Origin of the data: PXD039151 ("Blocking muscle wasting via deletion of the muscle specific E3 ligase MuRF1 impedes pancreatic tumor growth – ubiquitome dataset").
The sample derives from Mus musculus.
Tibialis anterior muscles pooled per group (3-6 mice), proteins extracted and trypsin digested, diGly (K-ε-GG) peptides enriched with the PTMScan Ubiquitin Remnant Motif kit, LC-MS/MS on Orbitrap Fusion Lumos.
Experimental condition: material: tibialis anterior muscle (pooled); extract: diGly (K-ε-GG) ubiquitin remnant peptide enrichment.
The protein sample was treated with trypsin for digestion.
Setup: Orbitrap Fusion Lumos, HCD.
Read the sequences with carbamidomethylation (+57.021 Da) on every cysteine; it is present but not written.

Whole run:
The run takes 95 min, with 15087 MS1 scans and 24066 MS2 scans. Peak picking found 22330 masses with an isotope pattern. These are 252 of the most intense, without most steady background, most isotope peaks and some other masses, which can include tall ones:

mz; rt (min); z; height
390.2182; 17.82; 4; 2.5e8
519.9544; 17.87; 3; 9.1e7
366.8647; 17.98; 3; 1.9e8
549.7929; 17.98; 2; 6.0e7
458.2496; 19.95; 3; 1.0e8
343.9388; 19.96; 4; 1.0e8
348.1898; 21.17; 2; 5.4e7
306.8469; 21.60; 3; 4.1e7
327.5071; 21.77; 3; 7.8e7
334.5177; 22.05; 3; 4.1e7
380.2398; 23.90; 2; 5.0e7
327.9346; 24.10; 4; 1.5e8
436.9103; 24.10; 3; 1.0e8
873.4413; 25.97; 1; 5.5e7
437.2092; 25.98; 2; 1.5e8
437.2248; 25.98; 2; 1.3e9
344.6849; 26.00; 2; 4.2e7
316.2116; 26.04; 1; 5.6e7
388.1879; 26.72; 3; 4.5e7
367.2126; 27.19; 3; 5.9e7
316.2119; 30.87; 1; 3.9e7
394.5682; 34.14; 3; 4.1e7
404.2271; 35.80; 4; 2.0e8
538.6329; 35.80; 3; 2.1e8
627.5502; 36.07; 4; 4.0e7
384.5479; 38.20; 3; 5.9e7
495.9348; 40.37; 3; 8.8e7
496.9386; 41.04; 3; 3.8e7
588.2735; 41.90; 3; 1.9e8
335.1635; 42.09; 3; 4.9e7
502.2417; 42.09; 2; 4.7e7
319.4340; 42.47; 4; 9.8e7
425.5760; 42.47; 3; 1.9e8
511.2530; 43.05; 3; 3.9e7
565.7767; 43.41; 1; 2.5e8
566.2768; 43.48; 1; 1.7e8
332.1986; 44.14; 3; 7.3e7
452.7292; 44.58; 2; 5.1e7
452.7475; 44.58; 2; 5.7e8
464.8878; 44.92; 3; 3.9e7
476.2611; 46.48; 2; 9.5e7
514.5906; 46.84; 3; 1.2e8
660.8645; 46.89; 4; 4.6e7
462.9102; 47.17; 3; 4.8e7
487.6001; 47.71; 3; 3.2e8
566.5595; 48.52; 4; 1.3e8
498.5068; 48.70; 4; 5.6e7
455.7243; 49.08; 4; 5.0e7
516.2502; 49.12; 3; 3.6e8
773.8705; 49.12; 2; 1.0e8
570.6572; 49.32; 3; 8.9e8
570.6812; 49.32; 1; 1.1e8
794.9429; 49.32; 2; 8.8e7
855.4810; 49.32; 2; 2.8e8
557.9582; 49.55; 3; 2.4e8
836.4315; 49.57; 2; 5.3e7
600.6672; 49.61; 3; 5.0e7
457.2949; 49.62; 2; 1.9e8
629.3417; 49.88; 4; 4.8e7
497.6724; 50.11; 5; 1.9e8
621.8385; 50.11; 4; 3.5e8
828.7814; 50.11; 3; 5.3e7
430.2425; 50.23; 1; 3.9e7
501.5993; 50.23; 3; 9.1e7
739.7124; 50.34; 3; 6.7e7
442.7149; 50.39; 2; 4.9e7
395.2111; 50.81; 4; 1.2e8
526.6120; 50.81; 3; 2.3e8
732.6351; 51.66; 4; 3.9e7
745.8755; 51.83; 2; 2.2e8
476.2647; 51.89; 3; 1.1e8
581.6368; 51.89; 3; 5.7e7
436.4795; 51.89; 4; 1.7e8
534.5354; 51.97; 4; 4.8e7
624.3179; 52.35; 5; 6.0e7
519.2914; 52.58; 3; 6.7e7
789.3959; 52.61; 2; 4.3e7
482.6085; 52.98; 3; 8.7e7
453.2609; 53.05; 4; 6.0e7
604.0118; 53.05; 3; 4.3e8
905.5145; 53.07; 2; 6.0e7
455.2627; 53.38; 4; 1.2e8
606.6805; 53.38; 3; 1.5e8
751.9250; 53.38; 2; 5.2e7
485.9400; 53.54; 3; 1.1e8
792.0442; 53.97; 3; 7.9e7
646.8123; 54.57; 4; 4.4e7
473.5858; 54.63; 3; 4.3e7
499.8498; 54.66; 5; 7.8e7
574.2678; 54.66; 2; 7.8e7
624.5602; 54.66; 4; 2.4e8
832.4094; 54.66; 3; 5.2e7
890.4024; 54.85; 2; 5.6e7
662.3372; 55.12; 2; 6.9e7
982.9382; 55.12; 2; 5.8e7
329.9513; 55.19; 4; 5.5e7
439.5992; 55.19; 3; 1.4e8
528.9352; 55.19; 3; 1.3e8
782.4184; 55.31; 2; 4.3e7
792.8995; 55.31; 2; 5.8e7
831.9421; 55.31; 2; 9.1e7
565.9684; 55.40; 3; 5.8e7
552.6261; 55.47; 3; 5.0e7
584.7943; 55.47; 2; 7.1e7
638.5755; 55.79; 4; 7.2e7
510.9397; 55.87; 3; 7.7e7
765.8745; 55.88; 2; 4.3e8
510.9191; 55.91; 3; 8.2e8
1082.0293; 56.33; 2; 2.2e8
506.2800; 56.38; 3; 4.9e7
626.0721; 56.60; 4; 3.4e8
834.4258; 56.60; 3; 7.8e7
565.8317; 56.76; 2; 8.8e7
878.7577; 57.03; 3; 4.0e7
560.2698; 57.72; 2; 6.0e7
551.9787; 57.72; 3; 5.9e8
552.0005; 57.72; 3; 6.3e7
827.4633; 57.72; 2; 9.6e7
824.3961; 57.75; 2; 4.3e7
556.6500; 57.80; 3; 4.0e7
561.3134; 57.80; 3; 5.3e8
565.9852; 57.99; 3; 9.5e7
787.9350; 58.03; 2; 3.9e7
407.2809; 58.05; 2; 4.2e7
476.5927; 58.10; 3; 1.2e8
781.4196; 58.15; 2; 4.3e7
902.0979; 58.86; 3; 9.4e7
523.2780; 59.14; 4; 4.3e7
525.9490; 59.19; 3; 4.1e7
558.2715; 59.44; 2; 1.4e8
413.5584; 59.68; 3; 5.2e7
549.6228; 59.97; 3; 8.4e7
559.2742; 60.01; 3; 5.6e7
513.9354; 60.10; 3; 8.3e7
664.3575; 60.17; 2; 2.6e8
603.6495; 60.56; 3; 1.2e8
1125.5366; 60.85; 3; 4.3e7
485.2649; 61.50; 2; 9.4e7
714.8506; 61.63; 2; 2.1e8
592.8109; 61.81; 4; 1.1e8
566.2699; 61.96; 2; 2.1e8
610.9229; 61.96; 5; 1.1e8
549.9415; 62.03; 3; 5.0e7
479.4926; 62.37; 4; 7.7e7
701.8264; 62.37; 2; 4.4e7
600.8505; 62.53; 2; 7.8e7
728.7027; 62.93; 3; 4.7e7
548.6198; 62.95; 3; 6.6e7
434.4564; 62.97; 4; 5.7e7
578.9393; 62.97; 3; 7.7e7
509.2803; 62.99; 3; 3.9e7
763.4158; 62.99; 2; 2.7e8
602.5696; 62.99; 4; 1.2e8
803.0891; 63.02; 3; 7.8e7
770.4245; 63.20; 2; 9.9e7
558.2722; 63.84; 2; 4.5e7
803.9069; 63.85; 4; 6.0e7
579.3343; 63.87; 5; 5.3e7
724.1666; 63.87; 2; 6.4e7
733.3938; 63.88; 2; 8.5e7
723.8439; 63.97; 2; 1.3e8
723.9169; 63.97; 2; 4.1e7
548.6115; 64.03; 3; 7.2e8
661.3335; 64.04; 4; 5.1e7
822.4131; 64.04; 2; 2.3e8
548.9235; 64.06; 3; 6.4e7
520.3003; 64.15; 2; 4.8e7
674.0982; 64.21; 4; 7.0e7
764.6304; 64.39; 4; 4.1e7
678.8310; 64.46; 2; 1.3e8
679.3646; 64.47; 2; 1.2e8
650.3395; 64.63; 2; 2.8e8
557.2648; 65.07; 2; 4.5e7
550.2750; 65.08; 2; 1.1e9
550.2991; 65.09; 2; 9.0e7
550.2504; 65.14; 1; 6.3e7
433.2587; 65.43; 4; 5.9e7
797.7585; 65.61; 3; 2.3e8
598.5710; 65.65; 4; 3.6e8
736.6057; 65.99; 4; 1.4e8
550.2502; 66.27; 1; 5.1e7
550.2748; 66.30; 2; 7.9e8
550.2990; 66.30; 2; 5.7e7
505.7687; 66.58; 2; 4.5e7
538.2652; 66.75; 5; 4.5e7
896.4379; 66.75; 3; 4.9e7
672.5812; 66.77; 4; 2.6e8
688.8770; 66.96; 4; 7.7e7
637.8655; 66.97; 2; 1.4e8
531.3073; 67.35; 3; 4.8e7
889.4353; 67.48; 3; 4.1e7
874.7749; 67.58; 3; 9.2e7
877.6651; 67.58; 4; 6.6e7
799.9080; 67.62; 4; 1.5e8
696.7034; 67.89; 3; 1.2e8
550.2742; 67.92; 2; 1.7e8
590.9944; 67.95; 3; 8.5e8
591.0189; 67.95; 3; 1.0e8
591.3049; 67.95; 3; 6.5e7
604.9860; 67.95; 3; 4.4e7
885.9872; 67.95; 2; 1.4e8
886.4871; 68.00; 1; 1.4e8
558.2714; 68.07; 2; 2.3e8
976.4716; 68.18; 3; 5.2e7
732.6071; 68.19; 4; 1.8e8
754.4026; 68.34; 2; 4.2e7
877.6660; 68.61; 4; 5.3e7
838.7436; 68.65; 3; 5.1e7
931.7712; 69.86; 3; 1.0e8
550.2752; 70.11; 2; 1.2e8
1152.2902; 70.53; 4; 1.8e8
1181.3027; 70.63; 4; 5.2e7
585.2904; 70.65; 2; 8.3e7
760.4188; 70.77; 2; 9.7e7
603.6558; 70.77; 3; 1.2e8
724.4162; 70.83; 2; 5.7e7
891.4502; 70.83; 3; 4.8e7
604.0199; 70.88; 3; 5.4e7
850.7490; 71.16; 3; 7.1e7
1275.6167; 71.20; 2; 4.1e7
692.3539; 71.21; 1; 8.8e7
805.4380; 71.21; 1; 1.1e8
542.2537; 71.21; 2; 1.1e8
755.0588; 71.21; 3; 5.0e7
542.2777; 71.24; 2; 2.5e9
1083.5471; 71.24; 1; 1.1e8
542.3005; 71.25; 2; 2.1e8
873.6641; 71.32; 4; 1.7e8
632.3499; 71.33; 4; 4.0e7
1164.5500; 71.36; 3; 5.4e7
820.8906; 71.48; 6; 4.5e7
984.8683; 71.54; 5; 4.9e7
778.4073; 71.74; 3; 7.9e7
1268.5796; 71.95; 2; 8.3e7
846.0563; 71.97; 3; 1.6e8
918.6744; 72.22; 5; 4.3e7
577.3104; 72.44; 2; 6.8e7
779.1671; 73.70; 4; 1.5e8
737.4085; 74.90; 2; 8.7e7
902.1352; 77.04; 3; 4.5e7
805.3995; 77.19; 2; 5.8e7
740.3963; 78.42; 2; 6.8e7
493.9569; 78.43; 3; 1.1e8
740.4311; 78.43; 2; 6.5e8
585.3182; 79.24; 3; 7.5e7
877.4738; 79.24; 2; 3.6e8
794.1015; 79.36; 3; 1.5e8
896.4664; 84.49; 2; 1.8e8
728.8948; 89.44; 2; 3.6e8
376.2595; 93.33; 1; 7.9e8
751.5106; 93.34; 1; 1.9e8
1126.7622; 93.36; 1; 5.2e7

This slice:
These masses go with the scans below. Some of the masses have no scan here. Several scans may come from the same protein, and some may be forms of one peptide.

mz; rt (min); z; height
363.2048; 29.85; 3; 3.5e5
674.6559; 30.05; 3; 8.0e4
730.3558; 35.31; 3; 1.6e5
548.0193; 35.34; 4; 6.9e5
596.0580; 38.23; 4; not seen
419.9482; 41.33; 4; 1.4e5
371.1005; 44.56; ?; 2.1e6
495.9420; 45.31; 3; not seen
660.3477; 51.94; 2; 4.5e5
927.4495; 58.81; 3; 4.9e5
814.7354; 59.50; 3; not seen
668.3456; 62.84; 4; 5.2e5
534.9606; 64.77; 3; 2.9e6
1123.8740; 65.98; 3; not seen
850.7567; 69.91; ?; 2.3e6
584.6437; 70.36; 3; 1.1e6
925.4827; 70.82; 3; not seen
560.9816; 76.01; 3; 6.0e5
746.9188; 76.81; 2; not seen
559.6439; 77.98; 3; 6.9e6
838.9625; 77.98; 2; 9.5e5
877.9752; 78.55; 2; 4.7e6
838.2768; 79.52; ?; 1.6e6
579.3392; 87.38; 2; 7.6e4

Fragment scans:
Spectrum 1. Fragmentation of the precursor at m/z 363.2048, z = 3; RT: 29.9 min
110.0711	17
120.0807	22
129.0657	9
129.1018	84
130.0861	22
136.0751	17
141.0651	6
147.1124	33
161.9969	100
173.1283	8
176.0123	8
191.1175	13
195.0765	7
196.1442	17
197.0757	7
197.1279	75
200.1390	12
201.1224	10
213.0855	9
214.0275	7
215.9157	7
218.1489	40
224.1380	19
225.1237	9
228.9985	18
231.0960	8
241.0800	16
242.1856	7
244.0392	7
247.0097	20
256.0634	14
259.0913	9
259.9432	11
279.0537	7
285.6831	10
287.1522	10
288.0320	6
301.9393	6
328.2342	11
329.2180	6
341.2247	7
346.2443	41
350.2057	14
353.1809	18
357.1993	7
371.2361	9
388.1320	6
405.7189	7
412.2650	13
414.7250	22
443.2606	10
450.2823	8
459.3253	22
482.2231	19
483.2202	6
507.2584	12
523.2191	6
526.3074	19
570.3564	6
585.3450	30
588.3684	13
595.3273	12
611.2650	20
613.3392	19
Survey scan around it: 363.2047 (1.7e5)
Possible peptides: no peptide assigned

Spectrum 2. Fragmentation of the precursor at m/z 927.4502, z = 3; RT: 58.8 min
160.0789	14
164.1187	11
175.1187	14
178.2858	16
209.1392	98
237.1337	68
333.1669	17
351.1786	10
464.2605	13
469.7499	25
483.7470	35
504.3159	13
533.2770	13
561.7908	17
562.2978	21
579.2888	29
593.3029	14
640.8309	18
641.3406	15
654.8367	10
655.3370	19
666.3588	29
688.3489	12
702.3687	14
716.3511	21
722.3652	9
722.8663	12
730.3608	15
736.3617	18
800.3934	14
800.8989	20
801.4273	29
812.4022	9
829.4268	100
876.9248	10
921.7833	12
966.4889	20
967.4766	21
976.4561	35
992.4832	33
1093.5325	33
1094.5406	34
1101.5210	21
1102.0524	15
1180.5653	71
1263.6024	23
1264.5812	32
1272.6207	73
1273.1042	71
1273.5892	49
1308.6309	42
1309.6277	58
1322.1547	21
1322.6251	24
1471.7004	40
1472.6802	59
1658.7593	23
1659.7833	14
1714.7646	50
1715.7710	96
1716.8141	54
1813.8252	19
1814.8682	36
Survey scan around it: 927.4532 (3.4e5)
Possible peptides:
1. HVNIDHLHVGWYQ(deam)STYYGSFVTR (prob. 55%)
2. HVNIDHLHVGWYQSTYYGSFVTR picked at isotope +1 (prob. 35%)
Either deamidation, or the instrument picked a heavier isotope.
Fragment assignments for the leading candidate:
160.0789	14	?
164.1187	11	?
175.1187	14	y1
178.2858	16	?
209.1392	98	a2
237.1337	68	b2
333.1669	17	b3-H2O
351.1786	10	b3
464.2605	13	b4
469.7499	25	?
483.7470	35	b8^2
504.3159	13	?
533.2770	13	b9^2
561.7908	17	b10^2
562.2978	21	b10^2 iso1
579.2888	29	b5
593.3029	14	?
640.8309	18	?
641.3406	15	?
654.8367	10	b11^2
655.3370	19	?
666.3588	29	y6
688.3489	12	a6
702.3687	14	?
716.3511	21	b6
722.3652	9	?
722.8663	12	?
730.3608	15	?
736.3617	18	b12^2
800.3934	14	?
800.8989	20	b13^2
801.4273	29	?
812.4022	9	b7-NH3
829.4268	100	b7
876.9248	10	?
921.7833	12	p-NH3^3
966.4889	20	b8
967.4766	21	?
976.4561	35	b16^2
992.4832	33	y8
1093.5325	33	y9
1094.5406	34	y9 iso1
1101.5210	21	y18^2
1102.0524	15	?
1180.5653	71	y10
1263.6024	23	y21-H2O^2
1264.5812	32	?
1272.6207	73	y21^2
1273.1042	71	?
1273.5892	49	?
1308.6309	42	?
1309.6277	58	y11
1322.1547	21	y22^2
1322.6251	24	?
1471.7004	40	b12
1472.6802	59	y12
1658.7593	23	y13
1659.7833	14	?
1714.7646	50	?
1715.7710	96	y14
1716.8141	54	?
1813.8252	19	?
1814.8682	36	y15

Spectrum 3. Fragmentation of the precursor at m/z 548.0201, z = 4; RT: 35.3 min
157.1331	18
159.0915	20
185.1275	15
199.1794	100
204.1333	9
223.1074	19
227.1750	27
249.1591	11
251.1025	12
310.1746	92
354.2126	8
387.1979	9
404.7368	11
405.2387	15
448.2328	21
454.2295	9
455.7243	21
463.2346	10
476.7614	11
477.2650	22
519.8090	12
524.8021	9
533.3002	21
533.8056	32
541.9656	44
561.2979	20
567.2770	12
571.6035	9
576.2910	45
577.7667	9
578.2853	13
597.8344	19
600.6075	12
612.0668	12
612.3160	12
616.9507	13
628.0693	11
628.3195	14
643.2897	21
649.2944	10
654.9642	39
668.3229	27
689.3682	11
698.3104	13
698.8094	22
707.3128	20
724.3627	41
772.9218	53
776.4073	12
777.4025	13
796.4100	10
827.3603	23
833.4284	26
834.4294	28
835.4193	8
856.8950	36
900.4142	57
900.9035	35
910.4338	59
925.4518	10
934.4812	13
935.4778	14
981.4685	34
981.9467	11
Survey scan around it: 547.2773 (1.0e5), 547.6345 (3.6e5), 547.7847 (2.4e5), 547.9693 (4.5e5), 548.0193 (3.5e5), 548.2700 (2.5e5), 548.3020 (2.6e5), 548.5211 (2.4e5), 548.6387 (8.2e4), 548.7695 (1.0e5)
Possible peptides:
1. LIYSGK(gg)QMNDEKTAADYK (prob. 99%)
Fragment assignments:
157.1331	18	?
159.0915	20	?
185.1275	15	?
199.1794	100	a2
204.1333	9	?
223.1074	19	?
227.1750	27	b2
249.1591	11	?
251.1025	12	?
310.1746	92	y2
354.2126	8	?
387.1979	9	internal SGK(gg)
404.7368	11	?
405.2387	15	?
448.2328	21	?
454.2295	9	y8-H2O^2
455.7243	21	?
463.2346	10	y8^2
476.7614	11	?
477.2650	22	b4
519.8090	12	?
524.8021	9	?
533.3002	21	?
533.8056	32	?
541.9656	44	?
561.2979	20	?
567.2770	12	y5
571.6035	9	y14^3
576.2910	45	?
577.7667	9	y10^2
578.2853	13	?
597.8344	19	?
600.6075	12	y15^3
612.0668	12	?
612.3160	12	?
616.9507	13	?
628.0693	11	?
628.3195	14	?
643.2897	21	y11^2
649.2944	10	?
654.9642	39	y16^3
668.3229	27	y6
689.3682	11	?
698.3104	13	y12-H2O^2
698.8094	22	y12-NH3^2
707.3128	20	y12^2
724.3627	41	?
772.9218	53	?
776.4073	12	?
777.4025	13	?
796.4100	10	y7
827.3603	23	?
833.4284	26	?
834.4294	28	?
835.4193	8	?
856.8950	36	y14^2
900.4142	57	y15^2
900.9035	35	?
910.4338	59	?
925.4518	10	y8
934.4812	13	?
935.4778	14	?
981.4685	34	?
981.9467	11	y16^2

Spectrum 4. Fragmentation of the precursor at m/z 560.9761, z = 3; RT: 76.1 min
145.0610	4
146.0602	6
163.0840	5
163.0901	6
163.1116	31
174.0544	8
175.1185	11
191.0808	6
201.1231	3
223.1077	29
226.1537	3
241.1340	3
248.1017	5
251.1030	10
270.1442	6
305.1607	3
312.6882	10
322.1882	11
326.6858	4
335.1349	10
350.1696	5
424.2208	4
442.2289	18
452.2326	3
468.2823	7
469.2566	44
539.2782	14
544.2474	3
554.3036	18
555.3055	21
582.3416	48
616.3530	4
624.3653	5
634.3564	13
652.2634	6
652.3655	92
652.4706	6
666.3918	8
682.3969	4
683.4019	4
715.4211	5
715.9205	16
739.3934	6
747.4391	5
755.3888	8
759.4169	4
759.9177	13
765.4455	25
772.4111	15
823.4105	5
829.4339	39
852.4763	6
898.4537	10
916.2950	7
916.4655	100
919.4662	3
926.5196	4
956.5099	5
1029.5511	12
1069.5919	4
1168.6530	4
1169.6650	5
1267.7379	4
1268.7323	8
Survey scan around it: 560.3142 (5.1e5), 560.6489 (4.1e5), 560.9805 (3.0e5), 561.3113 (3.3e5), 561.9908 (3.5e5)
Possible peptides:
1. SPKEPLISGW(kyn)LFFR (prob. 90%)
Fragment assignments:
145.0610	4	internal SG
146.0602	6	?
163.0840	5	?
163.0901	6	?
163.1116	31	?
174.0544	8	?
175.1185	11	y1
191.0808	6	?
201.1231	3	internal IS
223.1077	29	?
226.1537	3	internal PK
241.1340	3	?
248.1017	5	internal GW(kyn)
251.1030	10	?
270.1442	6	b5^2
305.1607	3	y2-NH3
312.6882	10	?
322.1882	11	y2
326.6858	4	b6^2
335.1349	10	internal SGW(kyn)
350.1696	5	?
424.2208	4	b4-H2O
442.2289	18	b4
452.2326	3	y3-NH3
468.2823	7	internal KEPL
469.2566	44	y3
539.2782	14	b5
544.2474	3	?
554.3036	18	?
555.3055	21	?
582.3416	48	y4
616.3530	4	?
624.3653	5	?
634.3564	13	b6-H2O
652.2634	6	?
652.3655	92	b6
652.4706	6	?
666.3918	8	?
682.3969	4	?
683.4019	4	?
715.4211	5	?
715.9205	16	?
739.3934	6	?
747.4391	5	b7-H2O
755.3888	8	y5-NH3
759.4169	4	?
759.9177	13	?
765.4455	25	b7
772.4111	15	y5
823.4105	5	?
829.4339	39	y6
852.4763	6	b8
898.4537	10	y7-H2O
916.2950	7	?
916.4655	100	y7
919.4662	3	?
926.5196	4	?
956.5099	5	?
1029.5511	12	y8
1069.5919	4	?
1168.6530	4	?
1169.6650	5	?
1267.7379	4	?
1268.7323	8	?

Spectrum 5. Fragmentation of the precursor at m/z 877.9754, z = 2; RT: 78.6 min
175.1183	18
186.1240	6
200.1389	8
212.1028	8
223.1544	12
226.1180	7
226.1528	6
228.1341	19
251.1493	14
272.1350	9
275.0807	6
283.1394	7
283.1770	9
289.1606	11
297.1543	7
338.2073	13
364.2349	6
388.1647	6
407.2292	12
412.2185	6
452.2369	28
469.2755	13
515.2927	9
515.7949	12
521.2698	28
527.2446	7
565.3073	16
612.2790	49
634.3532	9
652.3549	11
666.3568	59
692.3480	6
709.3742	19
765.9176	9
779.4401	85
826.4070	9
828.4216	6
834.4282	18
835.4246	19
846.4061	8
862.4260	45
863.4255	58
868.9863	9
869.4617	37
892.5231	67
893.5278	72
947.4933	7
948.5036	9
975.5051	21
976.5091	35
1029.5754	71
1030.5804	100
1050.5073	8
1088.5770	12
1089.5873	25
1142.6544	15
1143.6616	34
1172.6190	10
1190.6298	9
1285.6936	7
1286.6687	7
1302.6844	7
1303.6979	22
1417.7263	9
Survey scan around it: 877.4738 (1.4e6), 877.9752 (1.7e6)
Possible peptides: no reliable match

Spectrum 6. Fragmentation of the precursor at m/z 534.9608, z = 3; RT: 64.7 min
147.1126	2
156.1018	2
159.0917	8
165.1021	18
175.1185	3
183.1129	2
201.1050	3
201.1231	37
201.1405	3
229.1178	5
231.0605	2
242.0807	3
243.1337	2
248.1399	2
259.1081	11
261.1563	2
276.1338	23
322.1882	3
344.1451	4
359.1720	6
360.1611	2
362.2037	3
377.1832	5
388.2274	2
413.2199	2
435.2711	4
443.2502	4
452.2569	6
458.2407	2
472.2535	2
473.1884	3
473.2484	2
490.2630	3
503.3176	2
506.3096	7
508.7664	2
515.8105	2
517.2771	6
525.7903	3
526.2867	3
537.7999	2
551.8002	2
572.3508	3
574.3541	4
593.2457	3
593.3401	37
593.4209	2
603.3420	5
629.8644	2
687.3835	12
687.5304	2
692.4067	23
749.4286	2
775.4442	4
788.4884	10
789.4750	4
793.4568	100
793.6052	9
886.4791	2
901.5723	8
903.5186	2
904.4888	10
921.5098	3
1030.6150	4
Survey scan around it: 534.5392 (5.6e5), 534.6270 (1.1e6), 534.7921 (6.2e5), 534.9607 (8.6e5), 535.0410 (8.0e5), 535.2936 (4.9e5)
Possible peptides:
1. DIDDLELTLAKVEK picked at isotope +1 (prob. 90%)
Fragment assignments:
147.1126	2	y1
156.1018	2	?
159.0917	8	?
165.1021	18	?
175.1185	3	?
183.1129	2	?
201.1050	3	?
201.1231	37	a2
201.1405	3	?
229.1178	5	b2
231.0605	2	?
242.0807	3	?
243.1337	2	?
248.1399	2	?
259.1081	11	?
261.1563	2	?
276.1338	23	?
322.1882	3	?
344.1451	4	b3
359.1720	6	?
360.1611	2	?
362.2037	3	?
377.1832	5	?
388.2274	2	?
413.2199	2	?
435.2711	4	?
443.2502	4	?
452.2569	6	?
458.2407	2	?
472.2535	2	?
473.1884	3	internal DDLE
473.2484	2	?
490.2630	3	?
503.3176	2	y4
506.3096	7	?
508.7664	2	?
515.8105	2	y9^2
517.2771	6	?
525.7903	3	?
526.2867	3	?
537.7999	2	?
551.8002	2	?
572.3508	3	y10^2
574.3541	4	y5
593.2457	3	?
593.3401	37	?
593.4209	2	?
603.3420	5	?
629.8644	2	y11^2
687.3835	12	y12^2
687.5304	2	?
692.4067	23	?
749.4286	2	?
775.4442	4	?
788.4884	10	y7
789.4750	4	?
793.4568	100	?
793.6052	9	?
886.4791	2	?
901.5723	8	y8
903.5186	2	?
904.4888	10	?
921.5098	3	?
1030.6150	4	y9

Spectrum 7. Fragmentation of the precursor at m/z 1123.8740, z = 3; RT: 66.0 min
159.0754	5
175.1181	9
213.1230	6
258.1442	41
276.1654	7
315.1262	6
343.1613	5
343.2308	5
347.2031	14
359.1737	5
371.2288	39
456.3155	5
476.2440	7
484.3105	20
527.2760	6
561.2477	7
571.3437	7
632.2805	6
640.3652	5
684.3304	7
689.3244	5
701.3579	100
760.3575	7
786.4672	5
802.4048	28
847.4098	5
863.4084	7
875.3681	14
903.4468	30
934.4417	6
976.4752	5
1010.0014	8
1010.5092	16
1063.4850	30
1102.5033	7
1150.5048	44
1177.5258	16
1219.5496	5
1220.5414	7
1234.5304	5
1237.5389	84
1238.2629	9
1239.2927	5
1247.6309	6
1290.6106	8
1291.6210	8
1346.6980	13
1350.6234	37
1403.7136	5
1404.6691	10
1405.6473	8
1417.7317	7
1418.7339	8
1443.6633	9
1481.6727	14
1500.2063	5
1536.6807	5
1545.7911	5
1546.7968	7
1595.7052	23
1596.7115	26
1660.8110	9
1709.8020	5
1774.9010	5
Possible peptides:
1. SAVLISSKPGCFVAGADIN(deam)MLSSCTTPQEATR (prob. 45%)
2. other (prob. 55%)
Fragment assignments:
159.0754	5	b2
175.1181	9	y1
213.1230	6	?
258.1442	41	b3
276.1654	7	y2
315.1262	6	internal AGAD
343.1613	5	?
343.2308	5	a4
347.2031	14	y3
359.1737	5	?
371.2288	39	b4
456.3155	5	a5
476.2440	7	y4
484.3105	20	b5
527.2760	6	?
561.2477	7	internal PGCFV
571.3437	7	b6
632.2805	6	internal PGCFVA
640.3652	5	b7-H2O
684.3304	7	y6-NH3
689.3244	5	?
701.3579	100	y6
760.3575	7	?
786.4672	5	b8
802.4048	28	y7
847.4098	5	?
863.4084	7	?
875.3681	14	?
903.4468	30	y8
934.4417	6	?
976.4752	5	?
1010.0014	8	?
1010.5092	16	b20^2
1063.4850	30	y9
1102.5033	7	?
1150.5048	44	y10
1177.5258	16	?
1219.5496	5	y11-H2O
1220.5414	7	y11-NH3
1234.5304	5	?
1237.5389	84	y11
1238.2629	9	?
1239.2927	5	?
1247.6309	6	b12
1290.6106	8	?
1291.6210	8	?
1346.6980	13	b13
1350.6234	37	y12
1403.7136	5	?
1404.6691	10	?
1405.6473	8	?
1417.7317	7	b14
1418.7339	8	b14 iso1
1443.6633	9	y27^2
1481.6727	14	y13
1500.2063	5	y28^2
1536.6807	5	?
1545.7911	5	b16
1546.7968	7	b16 iso1
1595.7052	23	?
1596.7115	26	y14
1660.8110	9	b17
1709.8020	5	y15
1774.9010	5	?

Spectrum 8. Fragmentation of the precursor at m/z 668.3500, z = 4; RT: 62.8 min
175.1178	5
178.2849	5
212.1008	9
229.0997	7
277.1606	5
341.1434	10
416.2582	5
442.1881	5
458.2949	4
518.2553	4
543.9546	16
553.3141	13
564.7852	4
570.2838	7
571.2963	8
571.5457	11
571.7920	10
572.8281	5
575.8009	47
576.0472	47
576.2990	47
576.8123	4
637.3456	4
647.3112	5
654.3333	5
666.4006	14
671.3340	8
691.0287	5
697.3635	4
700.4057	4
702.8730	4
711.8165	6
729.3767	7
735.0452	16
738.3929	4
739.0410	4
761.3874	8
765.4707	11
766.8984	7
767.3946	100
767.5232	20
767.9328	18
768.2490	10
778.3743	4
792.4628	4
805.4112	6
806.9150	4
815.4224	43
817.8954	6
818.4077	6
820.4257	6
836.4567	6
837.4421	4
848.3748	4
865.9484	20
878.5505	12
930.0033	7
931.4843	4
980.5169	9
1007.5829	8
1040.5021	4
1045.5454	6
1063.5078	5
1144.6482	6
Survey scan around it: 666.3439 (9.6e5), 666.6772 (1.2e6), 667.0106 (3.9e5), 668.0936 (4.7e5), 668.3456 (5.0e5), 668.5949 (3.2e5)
Possible peptides: unknown

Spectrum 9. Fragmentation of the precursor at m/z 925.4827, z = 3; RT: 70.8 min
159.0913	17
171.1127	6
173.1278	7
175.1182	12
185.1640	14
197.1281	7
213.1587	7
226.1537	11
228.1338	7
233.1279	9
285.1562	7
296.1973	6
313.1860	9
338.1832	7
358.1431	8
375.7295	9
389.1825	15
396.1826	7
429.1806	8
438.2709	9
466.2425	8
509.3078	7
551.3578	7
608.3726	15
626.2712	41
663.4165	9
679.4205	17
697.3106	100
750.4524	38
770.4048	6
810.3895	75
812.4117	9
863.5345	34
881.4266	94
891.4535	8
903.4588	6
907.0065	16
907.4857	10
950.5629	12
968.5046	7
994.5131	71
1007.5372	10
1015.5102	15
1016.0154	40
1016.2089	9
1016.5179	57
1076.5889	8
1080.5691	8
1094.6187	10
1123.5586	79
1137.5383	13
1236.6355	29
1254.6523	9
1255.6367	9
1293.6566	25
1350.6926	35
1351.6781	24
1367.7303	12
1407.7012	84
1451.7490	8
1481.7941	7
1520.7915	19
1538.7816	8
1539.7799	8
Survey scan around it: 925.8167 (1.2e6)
Possible peptides:
1. SPKPVVAAISGSCLGGGLELAIACQYR (prob. 99%)
Fragment assignments:
159.0913	17	?
171.1127	6	internal VA
173.1278	7	?
175.1182	12	y1
185.1640	14	?
197.1281	7	internal PV
213.1587	7	?
226.1537	11	internal PK
228.1338	7	internal LGG
233.1279	9	?
285.1562	7	internal LGGG
296.1973	6	internal PVV
313.1860	9	b3
338.1832	7	y2
358.1431	8	?
375.7295	9	b8^2
389.1825	15	?
396.1826	7	?
429.1806	8	?
438.2709	9	internal PVVAA
466.2425	8	y3
509.3078	7	b5
551.3578	7	internal PVVAAI
608.3726	15	b6
626.2712	41	y4
663.4165	9	?
679.4205	17	b7
697.3106	100	y5
750.4524	38	b8
770.4048	6	?
810.3895	75	y6
812.4117	9	?
863.5345	34	b9
881.4266	94	y7
891.4535	8	?
903.4588	6	?
907.0065	16	?
907.4857	10	?
950.5629	12	b10
968.5046	7	?
994.5131	71	y8
1007.5372	10	?
1015.5102	15	?
1016.0154	40	?
1016.2089	9	?
1016.5179	57	?
1076.5889	8	?
1080.5691	8	?
1094.6187	10	b12
1123.5586	79	y9
1137.5383	13	?
1236.6355	29	y10
1254.6523	9	b13
1255.6367	9	?
1293.6566	25	y11
1350.6926	35	y12
1351.6781	24	?
1367.7303	12	b14
1407.7012	84	y13
1451.7490	8	?
1481.7941	7	b16
1520.7915	19	y14
1538.7816	8	b17
1539.7799	8	b17 iso1

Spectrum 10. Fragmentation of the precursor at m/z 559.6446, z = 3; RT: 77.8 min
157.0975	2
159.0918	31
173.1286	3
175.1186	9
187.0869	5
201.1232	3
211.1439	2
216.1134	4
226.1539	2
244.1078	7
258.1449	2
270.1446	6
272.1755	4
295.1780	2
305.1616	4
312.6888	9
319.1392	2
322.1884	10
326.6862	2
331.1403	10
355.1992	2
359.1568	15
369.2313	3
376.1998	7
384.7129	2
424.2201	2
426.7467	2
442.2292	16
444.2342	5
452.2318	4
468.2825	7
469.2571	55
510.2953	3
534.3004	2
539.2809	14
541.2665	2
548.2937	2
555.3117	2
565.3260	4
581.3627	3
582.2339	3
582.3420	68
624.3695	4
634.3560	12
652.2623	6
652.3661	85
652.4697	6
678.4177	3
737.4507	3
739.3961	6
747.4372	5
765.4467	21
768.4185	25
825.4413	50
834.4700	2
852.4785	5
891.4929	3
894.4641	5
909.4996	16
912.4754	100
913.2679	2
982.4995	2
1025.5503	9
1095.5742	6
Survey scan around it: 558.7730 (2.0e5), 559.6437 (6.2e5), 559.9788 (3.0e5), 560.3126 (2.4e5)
Against scan 4, the neutral mass is about 3.99 Da lighter. Recurring here: scan 4's b6, b6^2, b7, b8, y1, y2, y3 and y4. Shifted by that mass: that scan's y5 to 768.4185, y6 to 825.4413, y7 to 912.4754, y8 to 1025.5503.
Possible peptides:
1. SPKEPLISGWLFFR (prob. 99%)
Fragment assignments:
157.0975	2	b3^2
159.0918	31	Imm-W
173.1286	3	internal IS-CO
175.1186	9	y1
187.0869	5	?
201.1232	3	internal IS
211.1439	2	internal PL
216.1134	4	internal GW-CO
226.1539	2	internal PK
244.1078	7	internal GW
258.1449	2	internal KE
270.1446	6	b5^2
272.1755	4	?
295.1780	2	b3-H2O
305.1616	4	y2-NH3
312.6888	9	?
319.1392	2	?
322.1884	10	y2
326.6862	2	b6^2
331.1403	10	internal SGW
355.1992	2	internal PKE
359.1568	15	?
369.2313	3	?
376.1998	7	y5-NH3^2
384.7129	2	y5^2
424.2201	2	b4-H2O
426.7467	2	b8^2
442.2292	16	b4
444.2342	5	?
452.2318	4	y3-NH3
468.2825	7	internal KEPL
469.2571	55	y3
510.2953	3	?
534.3004	2	?
539.2809	14	b5
541.2665	2	?
548.2937	2	b10^2
555.3117	2	?
565.3260	4	?
581.3627	3	?
582.2339	3	?
582.3420	68	y4
624.3695	4	a6
634.3560	12	b6-H2O
652.2623	6	?
652.3661	85	b6
652.4697	6	?
678.4177	3	internal PKEPLI
737.4507	3	a7
739.3961	6	?
747.4372	5	b7-H2O
765.4467	21	b7
768.4185	25	y5
825.4413	50	y6
834.4700	2	b8-H2O
852.4785	5	b8
891.4929	3	b9-H2O
894.4641	5	y7-H2O
909.4996	16	b9
912.4754	100	y7
913.2679	2	?
982.4995	2	?
1025.5503	9	y8
1095.5742	6	b10

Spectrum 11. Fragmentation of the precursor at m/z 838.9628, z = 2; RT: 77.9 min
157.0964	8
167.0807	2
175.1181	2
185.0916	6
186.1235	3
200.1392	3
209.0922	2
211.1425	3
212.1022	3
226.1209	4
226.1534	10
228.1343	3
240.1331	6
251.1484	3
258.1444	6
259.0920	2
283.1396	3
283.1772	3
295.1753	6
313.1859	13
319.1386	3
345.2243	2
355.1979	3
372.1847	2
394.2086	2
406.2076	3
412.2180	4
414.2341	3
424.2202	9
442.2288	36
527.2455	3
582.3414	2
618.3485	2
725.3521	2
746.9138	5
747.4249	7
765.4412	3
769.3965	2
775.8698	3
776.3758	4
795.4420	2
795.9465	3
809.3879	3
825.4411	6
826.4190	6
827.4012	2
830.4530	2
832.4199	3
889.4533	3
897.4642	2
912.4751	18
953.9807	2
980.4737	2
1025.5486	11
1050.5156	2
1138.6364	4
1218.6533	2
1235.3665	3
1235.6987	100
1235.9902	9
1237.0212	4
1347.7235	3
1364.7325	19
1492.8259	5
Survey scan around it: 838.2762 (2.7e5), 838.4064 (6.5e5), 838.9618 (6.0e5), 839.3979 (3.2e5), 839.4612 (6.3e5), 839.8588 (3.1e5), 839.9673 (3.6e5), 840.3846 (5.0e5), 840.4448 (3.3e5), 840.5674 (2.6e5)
Same neutral mass as scan 10, at another charge and at about the same time. Shared peaks include scan 10's b4, b7, y1, y4, y6, y7 and y8.
Possible peptides:
1. SPKEPLISGWLFFR (prob. 99%)
Fragment assignments:
157.0964	8	a2
167.0807	2	b2-H2O
175.1181	2	y1
185.0916	6	b2
186.1235	3	?
200.1392	3	?
209.0922	2	?
211.1425	3	internal PL
212.1022	3	?
226.1209	4	?
226.1534	10	internal PK
228.1343	3	?
240.1331	6	internal KE-H2O
251.1484	3	?
258.1444	6	internal KE
259.0920	2	?
283.1396	3	?
283.1772	3	?
295.1753	6	b3-H2O
313.1859	13	b3
319.1386	3	?
345.2243	2	?
355.1979	3	internal PKE
372.1847	2	?
394.2086	2	?
406.2076	3	?
412.2180	4	?
414.2341	3	a4
424.2202	9	b4-H2O
442.2288	36	b4
527.2455	3	?
582.3414	2	y4
618.3485	2	y10^2
725.3521	2	?
746.9138	5	y12^2
747.4249	7	?
765.4412	3	b7
769.3965	2	?
775.8698	3	?
776.3758	4	?
795.4420	2	y13^2
795.9465	3	y13^2 iso1
809.3879	3	?
825.4411	6	y6
826.4190	6	?
827.4012	2	?
830.4530	2	p-NH3^2
832.4199	3	?
889.4533	3	?
897.4642	2	?
912.4751	18	y7
953.9807	2	?
980.4737	2	?
1025.5486	11	y8
1050.5156	2	?
1138.6364	4	y9
1218.6533	2	y10-NH3
1235.3665	3	?
1235.6987	100	y10
1235.9902	9	?
1237.0212	4	?
1347.7235	3	?
1364.7325	19	y11
1492.8259	5	y12

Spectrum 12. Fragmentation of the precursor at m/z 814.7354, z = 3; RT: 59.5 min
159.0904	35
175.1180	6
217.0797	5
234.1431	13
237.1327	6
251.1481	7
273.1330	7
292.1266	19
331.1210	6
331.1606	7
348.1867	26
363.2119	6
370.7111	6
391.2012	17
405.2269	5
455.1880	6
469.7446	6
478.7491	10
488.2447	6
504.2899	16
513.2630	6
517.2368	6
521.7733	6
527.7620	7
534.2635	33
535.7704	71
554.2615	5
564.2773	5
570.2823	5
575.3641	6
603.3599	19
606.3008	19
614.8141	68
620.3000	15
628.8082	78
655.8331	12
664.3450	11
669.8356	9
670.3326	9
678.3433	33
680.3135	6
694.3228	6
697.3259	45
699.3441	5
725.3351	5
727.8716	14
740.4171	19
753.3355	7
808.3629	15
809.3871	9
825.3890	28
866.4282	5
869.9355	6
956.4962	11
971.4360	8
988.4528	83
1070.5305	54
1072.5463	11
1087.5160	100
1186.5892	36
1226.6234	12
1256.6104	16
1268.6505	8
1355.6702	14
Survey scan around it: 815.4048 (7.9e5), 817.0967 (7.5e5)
Possible peptides:
1. GPVHLVHSENWVVYQYWNSK (prob. 99%)
Fragment assignments:
159.0904	35	Imm-W
175.1180	6	?
217.0797	5	internal SE
234.1431	13	y2
237.1327	6	internal VH
251.1481	7	internal HL
273.1330	7	?
292.1266	19	internal YQ
331.1210	6	internal SEN
331.1606	7	y3-NH3
348.1867	26	y3
363.2119	6	a4
370.7111	6	b7^2
391.2012	17	b4
405.2269	5	b8-H2O^2
455.1880	6	internal YQY
469.7446	6	b9-H2O^2
478.7491	10	b9^2
488.2447	6	?
504.2899	16	b5
513.2630	6	?
517.2368	6	y4-NH3
521.7733	6	?
527.7620	7	?
534.2635	33	y4
535.7704	71	b10^2
554.2615	5	internal VYQY
564.2773	5	?
570.2823	5	?
575.3641	6	a6
603.3599	19	b6
606.3008	19	?
614.8141	68	?
620.3000	15	b11-NH3^2
628.8082	78	b11^2
655.8331	12	?
664.3450	11	?
669.8356	9	b12-NH3^2
670.3326	9	b12-NH3^2 iso1
678.3433	33	b12^2
680.3135	6	?
694.3228	6	?
697.3259	45	y5
699.3441	5	?
725.3351	5	?
727.8716	14	b13^2
740.4171	19	b7
753.3355	7	?
808.3629	15	y6-NH3
809.3871	9	?
825.3890	28	y6
866.4282	5	?
869.9355	6	?
956.4962	11	b9
971.4360	8	?
988.4528	83	y7
1070.5305	54	b10
1072.5463	11	?
1087.5160	100	y8
1186.5892	36	y9
1226.6234	12	?
1256.6104	16	b11
1268.6505	8	?
1355.6702	14	b12

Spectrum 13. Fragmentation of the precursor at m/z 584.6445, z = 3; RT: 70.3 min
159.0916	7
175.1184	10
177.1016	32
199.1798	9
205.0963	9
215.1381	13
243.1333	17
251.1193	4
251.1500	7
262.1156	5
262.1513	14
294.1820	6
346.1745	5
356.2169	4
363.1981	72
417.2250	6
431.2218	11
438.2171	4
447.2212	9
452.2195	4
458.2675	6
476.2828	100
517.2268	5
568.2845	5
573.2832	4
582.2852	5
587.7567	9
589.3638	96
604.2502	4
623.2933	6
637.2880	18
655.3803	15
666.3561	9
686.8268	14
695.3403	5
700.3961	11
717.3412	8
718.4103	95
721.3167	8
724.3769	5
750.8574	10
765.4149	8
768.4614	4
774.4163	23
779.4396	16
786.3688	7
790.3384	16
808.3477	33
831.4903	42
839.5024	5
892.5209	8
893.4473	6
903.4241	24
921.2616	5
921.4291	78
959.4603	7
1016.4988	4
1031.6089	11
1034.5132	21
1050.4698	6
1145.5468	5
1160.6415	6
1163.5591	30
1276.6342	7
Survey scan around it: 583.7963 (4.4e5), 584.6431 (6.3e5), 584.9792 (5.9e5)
Possible peptides:
1. GFGSDKESILELITSR (prob. 99%)
Fragment assignments:
159.0916	7	?
175.1184	10	y1
177.1016	32	a2
199.1798	9	?
205.0963	9	b2
215.1381	13	internal IT
243.1333	17	internal LE
251.1193	4	?
251.1500	7	?
262.1156	5	b3
262.1513	14	y2
294.1820	6	?
346.1745	5	y3-NH3
356.2169	4	internal ILE
363.1981	72	y3
417.2250	6	?
431.2218	11	?
438.2171	4	?
447.2212	9	?
452.2195	4	b9-H2O^2
458.2675	6	y4-H2O
476.2828	100	y4
517.2268	5	?
568.2845	5	?
573.2832	4	b11-H2O^2
582.2852	5	b11^2
587.7567	9	?
589.3638	96	y5
604.2502	4	?
623.2933	6	?
637.2880	18	?
655.3803	15	?
666.3561	9	?
686.8268	14	?
695.3403	5	?
700.3961	11	y6-H2O
717.3412	8	?
718.4103	95	y6
721.3167	8	b7
724.3769	5	?
750.8574	10	?
765.4149	8	y14-H2O^2
768.4614	4	?
774.4163	23	y14^2
779.4396	16	?
786.3688	7	?
790.3384	16	b8-H2O
808.3477	33	b8
831.4903	42	y7
839.5024	5	?
892.5209	8	?
893.4473	6	?
903.4241	24	b9-H2O
921.2616	5	?
921.4291	78	b9
959.4603	7	?
1016.4988	4	b10-H2O
1031.6089	11	y9
1034.5132	21	b10
1050.4698	6	?
1145.5468	5	b11-H2O
1160.6415	6	y10
1163.5591	30	b11
1276.6342	7	b12

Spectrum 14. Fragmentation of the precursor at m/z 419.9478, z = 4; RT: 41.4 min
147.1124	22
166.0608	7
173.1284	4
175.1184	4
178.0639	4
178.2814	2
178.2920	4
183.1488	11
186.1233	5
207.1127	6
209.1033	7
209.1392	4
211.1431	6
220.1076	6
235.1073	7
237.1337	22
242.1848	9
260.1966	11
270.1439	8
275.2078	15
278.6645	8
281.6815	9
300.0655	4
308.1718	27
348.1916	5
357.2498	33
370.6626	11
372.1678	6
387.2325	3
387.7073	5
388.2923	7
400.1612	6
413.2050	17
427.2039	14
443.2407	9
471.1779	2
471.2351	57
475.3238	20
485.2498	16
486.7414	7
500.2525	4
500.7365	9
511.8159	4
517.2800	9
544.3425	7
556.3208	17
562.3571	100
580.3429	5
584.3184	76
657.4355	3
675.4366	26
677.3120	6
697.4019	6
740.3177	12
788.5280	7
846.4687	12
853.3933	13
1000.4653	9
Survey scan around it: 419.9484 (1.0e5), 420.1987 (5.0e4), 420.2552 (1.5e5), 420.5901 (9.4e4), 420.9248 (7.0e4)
Possible peptides:
1. AK(gg)CHEIFCCPLK (prob. 99%)
Fragment assignments:
147.1124	22	y1
166.0608	7	?
173.1284	4	?
175.1184	4	?
178.0639	4	?
178.2814	2	?
178.2920	4	?
183.1488	11	?
186.1233	5	?
207.1127	6	?
209.1033	7	?
209.1392	4	?
211.1431	6	?
220.1076	6	?
235.1073	7	?
237.1337	22	?
242.1848	9	y2-H2O
260.1966	11	y2
270.1439	8	?
275.2078	15	?
278.6645	8	?
281.6815	9	?
300.0655	4	?
308.1718	27	?
348.1916	5	?
357.2498	33	y3
370.6626	11	b5^2
372.1678	6	?
387.2325	3	?
387.7073	5	?
388.2923	7	?
400.1612	6	?
413.2050	17	?
427.2039	14	b6^2
443.2407	9	?
471.1779	2	?
471.2351	57	?
475.3238	20	?
485.2498	16	?
486.7414	7	?
500.2525	4	y4-NH3
500.7365	9	b7^2
511.8159	4	?
517.2800	9	y4
544.3425	7	?
556.3208	17	?
562.3571	100	?
580.3429	5	?
584.3184	76	?
657.4355	3	?
675.4366	26	?
677.3120	6	y5
697.4019	6	?
740.3177	12	b5
788.5280	7	?
846.4687	12	?
853.3933	13	b6
1000.4653	9	b7
Likely interfering peptide: VHAYIISSLKK [z=3] - b2 237.1337, y2 275.2078, b3 308.1718, y3 388.2923, b4 471.2351, y4 475.3238, y5 562.3571, b5 584.3184, y6 675.4366, b6 697.4019, y7 788.5280

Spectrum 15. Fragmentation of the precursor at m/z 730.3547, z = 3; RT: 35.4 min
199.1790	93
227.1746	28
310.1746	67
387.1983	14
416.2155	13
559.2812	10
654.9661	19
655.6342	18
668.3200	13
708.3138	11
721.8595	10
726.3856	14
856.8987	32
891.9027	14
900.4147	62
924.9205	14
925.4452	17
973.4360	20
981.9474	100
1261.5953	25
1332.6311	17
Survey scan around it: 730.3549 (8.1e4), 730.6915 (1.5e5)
The same neutral mass as scan 3, at another charge and at about the same time. Shared peaks include that scan's b2, y2, y6, y8, y14^2, y15^2, y16^2 and y16^3.
Possible peptides:
1. LIYSGK(gg)QMNDEKTAADYK (prob. 65%)
2. LIYSGKQMNDEK(gg)TAADYK (prob. 20%)
The fragments leave the site open.
Fragment assignments for the leading candidate:
199.1790	93	a2
227.1746	28	b2
310.1746	67	y2
387.1983	14	internal SGK(gg)
416.2155	13	?
559.2812	10	?
654.9661	19	y16^3
655.6342	18	?
668.3200	13	y6
708.3138	11	?
721.8595	10	?
726.3856	14	?
856.8987	32	y14^2
891.9027	14	y15-NH3^2
900.4147	62	y15^2
924.9205	14	?
925.4452	17	y8
973.4360	20	y16-NH3^2
981.9474	100	y16^2
1261.5953	25	?
1332.6311	17	?

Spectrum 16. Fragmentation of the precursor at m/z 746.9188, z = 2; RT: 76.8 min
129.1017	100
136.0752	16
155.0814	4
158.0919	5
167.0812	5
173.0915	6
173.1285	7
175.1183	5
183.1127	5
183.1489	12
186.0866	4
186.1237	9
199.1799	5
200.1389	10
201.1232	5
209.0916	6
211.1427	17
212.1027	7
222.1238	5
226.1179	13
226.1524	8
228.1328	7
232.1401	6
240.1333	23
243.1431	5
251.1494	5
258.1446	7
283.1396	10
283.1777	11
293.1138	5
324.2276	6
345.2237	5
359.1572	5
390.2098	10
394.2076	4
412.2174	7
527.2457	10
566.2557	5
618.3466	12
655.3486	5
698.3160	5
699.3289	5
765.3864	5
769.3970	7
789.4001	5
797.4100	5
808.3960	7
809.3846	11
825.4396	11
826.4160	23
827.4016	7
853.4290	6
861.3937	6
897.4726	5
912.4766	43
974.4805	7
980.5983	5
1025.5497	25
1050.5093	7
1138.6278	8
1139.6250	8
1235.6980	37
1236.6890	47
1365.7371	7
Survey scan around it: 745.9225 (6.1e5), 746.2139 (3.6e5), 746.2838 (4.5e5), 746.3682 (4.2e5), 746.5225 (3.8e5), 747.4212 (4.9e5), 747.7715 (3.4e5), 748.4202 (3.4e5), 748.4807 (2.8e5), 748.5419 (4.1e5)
Against scan 11, this peptide measures about 184.09 Da lighter. The peaks in common include that scan's y1, y6, y7, y8, y9, y10 and y10^2. Shifted by that mass: scan 11's b4 to 258.1446 (b2 here).
Possible peptides:
1. KEPLISGWLFFR (prob. 99%)
Fragment assignments:
129.1017	100	?
136.0752	16	?
155.0814	4	?
158.0919	5	y1-NH3
167.0812	5	?
173.0915	6	?
173.1285	7	?
175.1183	5	y1
183.1127	5	?
183.1489	12	?
186.0866	4	?
186.1237	9	?
199.1799	5	?
200.1389	10	?
201.1232	5	?
209.0916	6	?
211.1427	17	?
212.1027	7	?
222.1238	5	?
226.1179	13	?
226.1524	8	?
228.1328	7	?
232.1401	6	?
240.1333	23	b2-H2O
243.1431	5	?
251.1494	5	?
258.1446	7	b2
283.1396	10	?
283.1777	11	?
293.1138	5	?
324.2276	6	internal PLI
345.2237	5	?
359.1572	5	?
390.2098	10	?
394.2076	4	?
412.2174	7	?
527.2457	10	?
566.2557	5	?
618.3466	12	y10^2
655.3486	5	?
698.3160	5	?
699.3289	5	?
765.3864	5	?
769.3970	7	?
789.4001	5	?
797.4100	5	?
808.3960	7	?
809.3846	11	?
825.4396	11	y6
826.4160	23	?
827.4016	7	?
853.4290	6	?
861.3937	6	?
897.4726	5	?
912.4766	43	y7
974.4805	7	?
980.5983	5	?
1025.5497	25	y8
1050.5093	7	?
1138.6278	8	y9
1139.6250	8	y9 iso1
1235.6980	37	y10
1236.6890	47	?
1365.7371	7	?

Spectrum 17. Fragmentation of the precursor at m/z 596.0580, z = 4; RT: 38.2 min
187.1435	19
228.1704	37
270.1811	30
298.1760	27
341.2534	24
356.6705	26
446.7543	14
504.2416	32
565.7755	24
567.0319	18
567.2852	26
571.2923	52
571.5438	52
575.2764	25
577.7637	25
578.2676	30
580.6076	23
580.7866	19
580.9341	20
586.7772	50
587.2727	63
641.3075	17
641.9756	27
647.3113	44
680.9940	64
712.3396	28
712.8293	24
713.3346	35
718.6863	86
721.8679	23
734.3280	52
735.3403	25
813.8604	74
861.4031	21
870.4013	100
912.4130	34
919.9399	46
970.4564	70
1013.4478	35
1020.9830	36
Possible peptides:
1. VKLTTVLTTHHHWDHAGGNEK (prob. 99%)
Fragment assignments:
187.1435	19	?
228.1704	37	b2
270.1811	30	?
298.1760	27	?
341.2534	24	b3
356.6705	26	y7^2
446.7543	14	?
504.2416	32	y5
565.7755	24	?
567.0319	18	?
567.2852	26	?
571.2923	52	y20^4
571.5438	52	y20^4 iso1
575.2764	25	y6
577.7637	25	?
578.2676	30	?
580.6076	23	y15^3
580.7866	19	?
580.9341	20	?
586.7772	50	?
587.2727	63	?
641.3075	17	?
641.9756	27	?
647.3113	44	y17^3
680.9940	64	y18^3
712.3396	28	y7
712.8293	24	?
713.3346	35	?
718.6863	86	y19^3
721.8679	23	?
734.3280	52	?
735.3403	25	?
813.8604	74	y14^2
861.4031	21	y15-H2O^2
870.4013	100	y15^2
912.4130	34	?
919.9399	46	y16^2
970.4564	70	y17^2
1013.4478	35	y9
1020.9830	36	y18^2

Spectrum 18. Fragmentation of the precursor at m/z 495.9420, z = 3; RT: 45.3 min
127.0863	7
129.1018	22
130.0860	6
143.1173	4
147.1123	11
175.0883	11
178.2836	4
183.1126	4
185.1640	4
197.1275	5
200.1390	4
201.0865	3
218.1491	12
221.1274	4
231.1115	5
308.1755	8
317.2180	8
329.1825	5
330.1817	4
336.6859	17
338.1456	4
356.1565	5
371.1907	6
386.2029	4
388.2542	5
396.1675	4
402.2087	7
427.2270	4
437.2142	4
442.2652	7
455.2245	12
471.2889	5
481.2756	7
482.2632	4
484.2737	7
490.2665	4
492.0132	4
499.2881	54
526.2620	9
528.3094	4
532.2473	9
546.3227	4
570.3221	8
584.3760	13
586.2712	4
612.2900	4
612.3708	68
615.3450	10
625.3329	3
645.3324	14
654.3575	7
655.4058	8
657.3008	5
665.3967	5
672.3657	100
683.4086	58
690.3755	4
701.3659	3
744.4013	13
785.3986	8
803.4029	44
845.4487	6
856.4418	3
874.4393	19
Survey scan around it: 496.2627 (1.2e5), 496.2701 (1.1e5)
Possible peptides: no peptide assigned

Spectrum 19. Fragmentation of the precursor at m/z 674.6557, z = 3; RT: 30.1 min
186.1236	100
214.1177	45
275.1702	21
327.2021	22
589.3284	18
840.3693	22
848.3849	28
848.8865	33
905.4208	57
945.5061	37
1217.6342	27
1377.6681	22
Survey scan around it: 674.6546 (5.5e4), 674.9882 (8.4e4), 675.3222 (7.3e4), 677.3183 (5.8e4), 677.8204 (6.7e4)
Possible peptides:
1. NVLCSACSGQGGK(gg)SGAVQK (prob. 90%)
Fragment assignments:
186.1236	100	a2
214.1177	45	b2
275.1702	21	y2
327.2021	22	b3
589.3284	18	y6
840.3693	22	?
848.3849	28	y16^2
848.8865	33	y16^2 iso1
905.4208	57	?
945.5061	37	y9
1217.6342	27	y12
1377.6681	22	y13

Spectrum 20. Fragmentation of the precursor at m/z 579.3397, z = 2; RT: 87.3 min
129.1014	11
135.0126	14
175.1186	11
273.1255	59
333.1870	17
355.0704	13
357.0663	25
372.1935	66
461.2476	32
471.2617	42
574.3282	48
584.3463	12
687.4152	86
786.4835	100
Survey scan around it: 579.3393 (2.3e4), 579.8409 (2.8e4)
Possible peptides:
1. (fo)-MLVVLLQGTR (prob. 90%)
Fragment assignments:
129.1014	11	?
135.0126	14	?
175.1186	11	y1
273.1255	59	b2
333.1870	17	y3
355.0704	13	?
357.0663	25	?
372.1935	66	b3
461.2476	32	y4
471.2617	42	b4
574.3282	48	y5
584.3463	12	b5
687.4152	86	y6
786.4835	100	y7

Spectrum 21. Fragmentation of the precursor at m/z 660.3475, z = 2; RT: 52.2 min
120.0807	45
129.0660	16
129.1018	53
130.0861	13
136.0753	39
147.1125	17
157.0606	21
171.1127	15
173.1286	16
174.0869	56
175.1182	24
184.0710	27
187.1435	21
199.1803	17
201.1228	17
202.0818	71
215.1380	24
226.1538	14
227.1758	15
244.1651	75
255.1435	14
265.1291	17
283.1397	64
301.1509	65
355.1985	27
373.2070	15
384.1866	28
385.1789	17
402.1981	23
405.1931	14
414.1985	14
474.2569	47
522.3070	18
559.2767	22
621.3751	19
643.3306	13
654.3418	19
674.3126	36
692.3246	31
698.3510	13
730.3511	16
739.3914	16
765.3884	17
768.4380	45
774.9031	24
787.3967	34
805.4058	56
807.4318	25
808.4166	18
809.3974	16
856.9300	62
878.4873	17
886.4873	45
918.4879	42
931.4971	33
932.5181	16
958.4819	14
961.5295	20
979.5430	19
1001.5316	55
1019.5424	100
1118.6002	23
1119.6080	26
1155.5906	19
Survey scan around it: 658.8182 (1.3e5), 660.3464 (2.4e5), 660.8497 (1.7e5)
Possible peptides: none found

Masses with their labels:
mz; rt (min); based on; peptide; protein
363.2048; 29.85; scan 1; no label; -
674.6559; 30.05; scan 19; NVLCSACSGQGGK(gg)SGAVQK; Dnaja2
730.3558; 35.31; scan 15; LIYSGK(gg)QMNDEKTAADYK (site uncertain); Nedd8
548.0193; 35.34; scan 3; LIYSGK(gg)QMNDEKTAADYK; Nedd8
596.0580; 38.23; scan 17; VKLTTVLTTHHHWDHAGGNEK; Hagh
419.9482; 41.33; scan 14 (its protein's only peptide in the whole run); AK(gg)CHEIFCCPLK; Fgf13 (rests on one peptide)
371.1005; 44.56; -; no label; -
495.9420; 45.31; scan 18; no label; -
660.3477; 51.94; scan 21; no label; -
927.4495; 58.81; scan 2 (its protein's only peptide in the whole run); HVNIDHLHVGWYQ(deam)STYYGSFVTR (uncertain); Eif3h (rests on one peptide)
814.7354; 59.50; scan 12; GPVHLVHSENWVVYQYWNSK; Emc1
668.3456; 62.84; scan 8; no label; -
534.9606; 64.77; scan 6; DIDDLELTLAKVEK picked at isotope +1; Myh4 (or a close relative)
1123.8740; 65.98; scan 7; SAVLISSKPGCFVAGADIN(deam)MLSSCTTPQEATR (only a guess); Hadha, if the peptide is right
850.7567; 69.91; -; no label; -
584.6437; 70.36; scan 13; GFGSDKESILELITSR; Anxa6
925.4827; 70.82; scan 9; SPKPVVAAISGSCLGGGLELAIACQYR; Hadha
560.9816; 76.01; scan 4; SPKEPLISGW(kyn)LFFR; Atp2a1
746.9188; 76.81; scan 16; KEPLISGWLFFR; Atp2a1 (or a close relative)
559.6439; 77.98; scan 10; SPKEPLISGWLFFR; Atp2a1
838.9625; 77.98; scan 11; SPKEPLISGWLFFR; Atp2a1
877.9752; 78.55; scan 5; no label; -
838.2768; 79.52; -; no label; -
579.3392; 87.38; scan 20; (fo)-MLVVLLQGTR; Anxa6

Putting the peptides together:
- Scans 4, 10, 11 and 16: 2 peptides of Sarcoplasmic/endoplasmic reticulum calcium ATPase 1 (Atp2a1, Q8R429). These scans cover residues 823-836 of its 994 residues. 1 of the peptides could also come from a close relative.
- Scans 13 and 20: 2 peptides of Annexin A6 (Anxa6, P14824). These scans cover residues 35-50 and 157-166 of its 673 residues.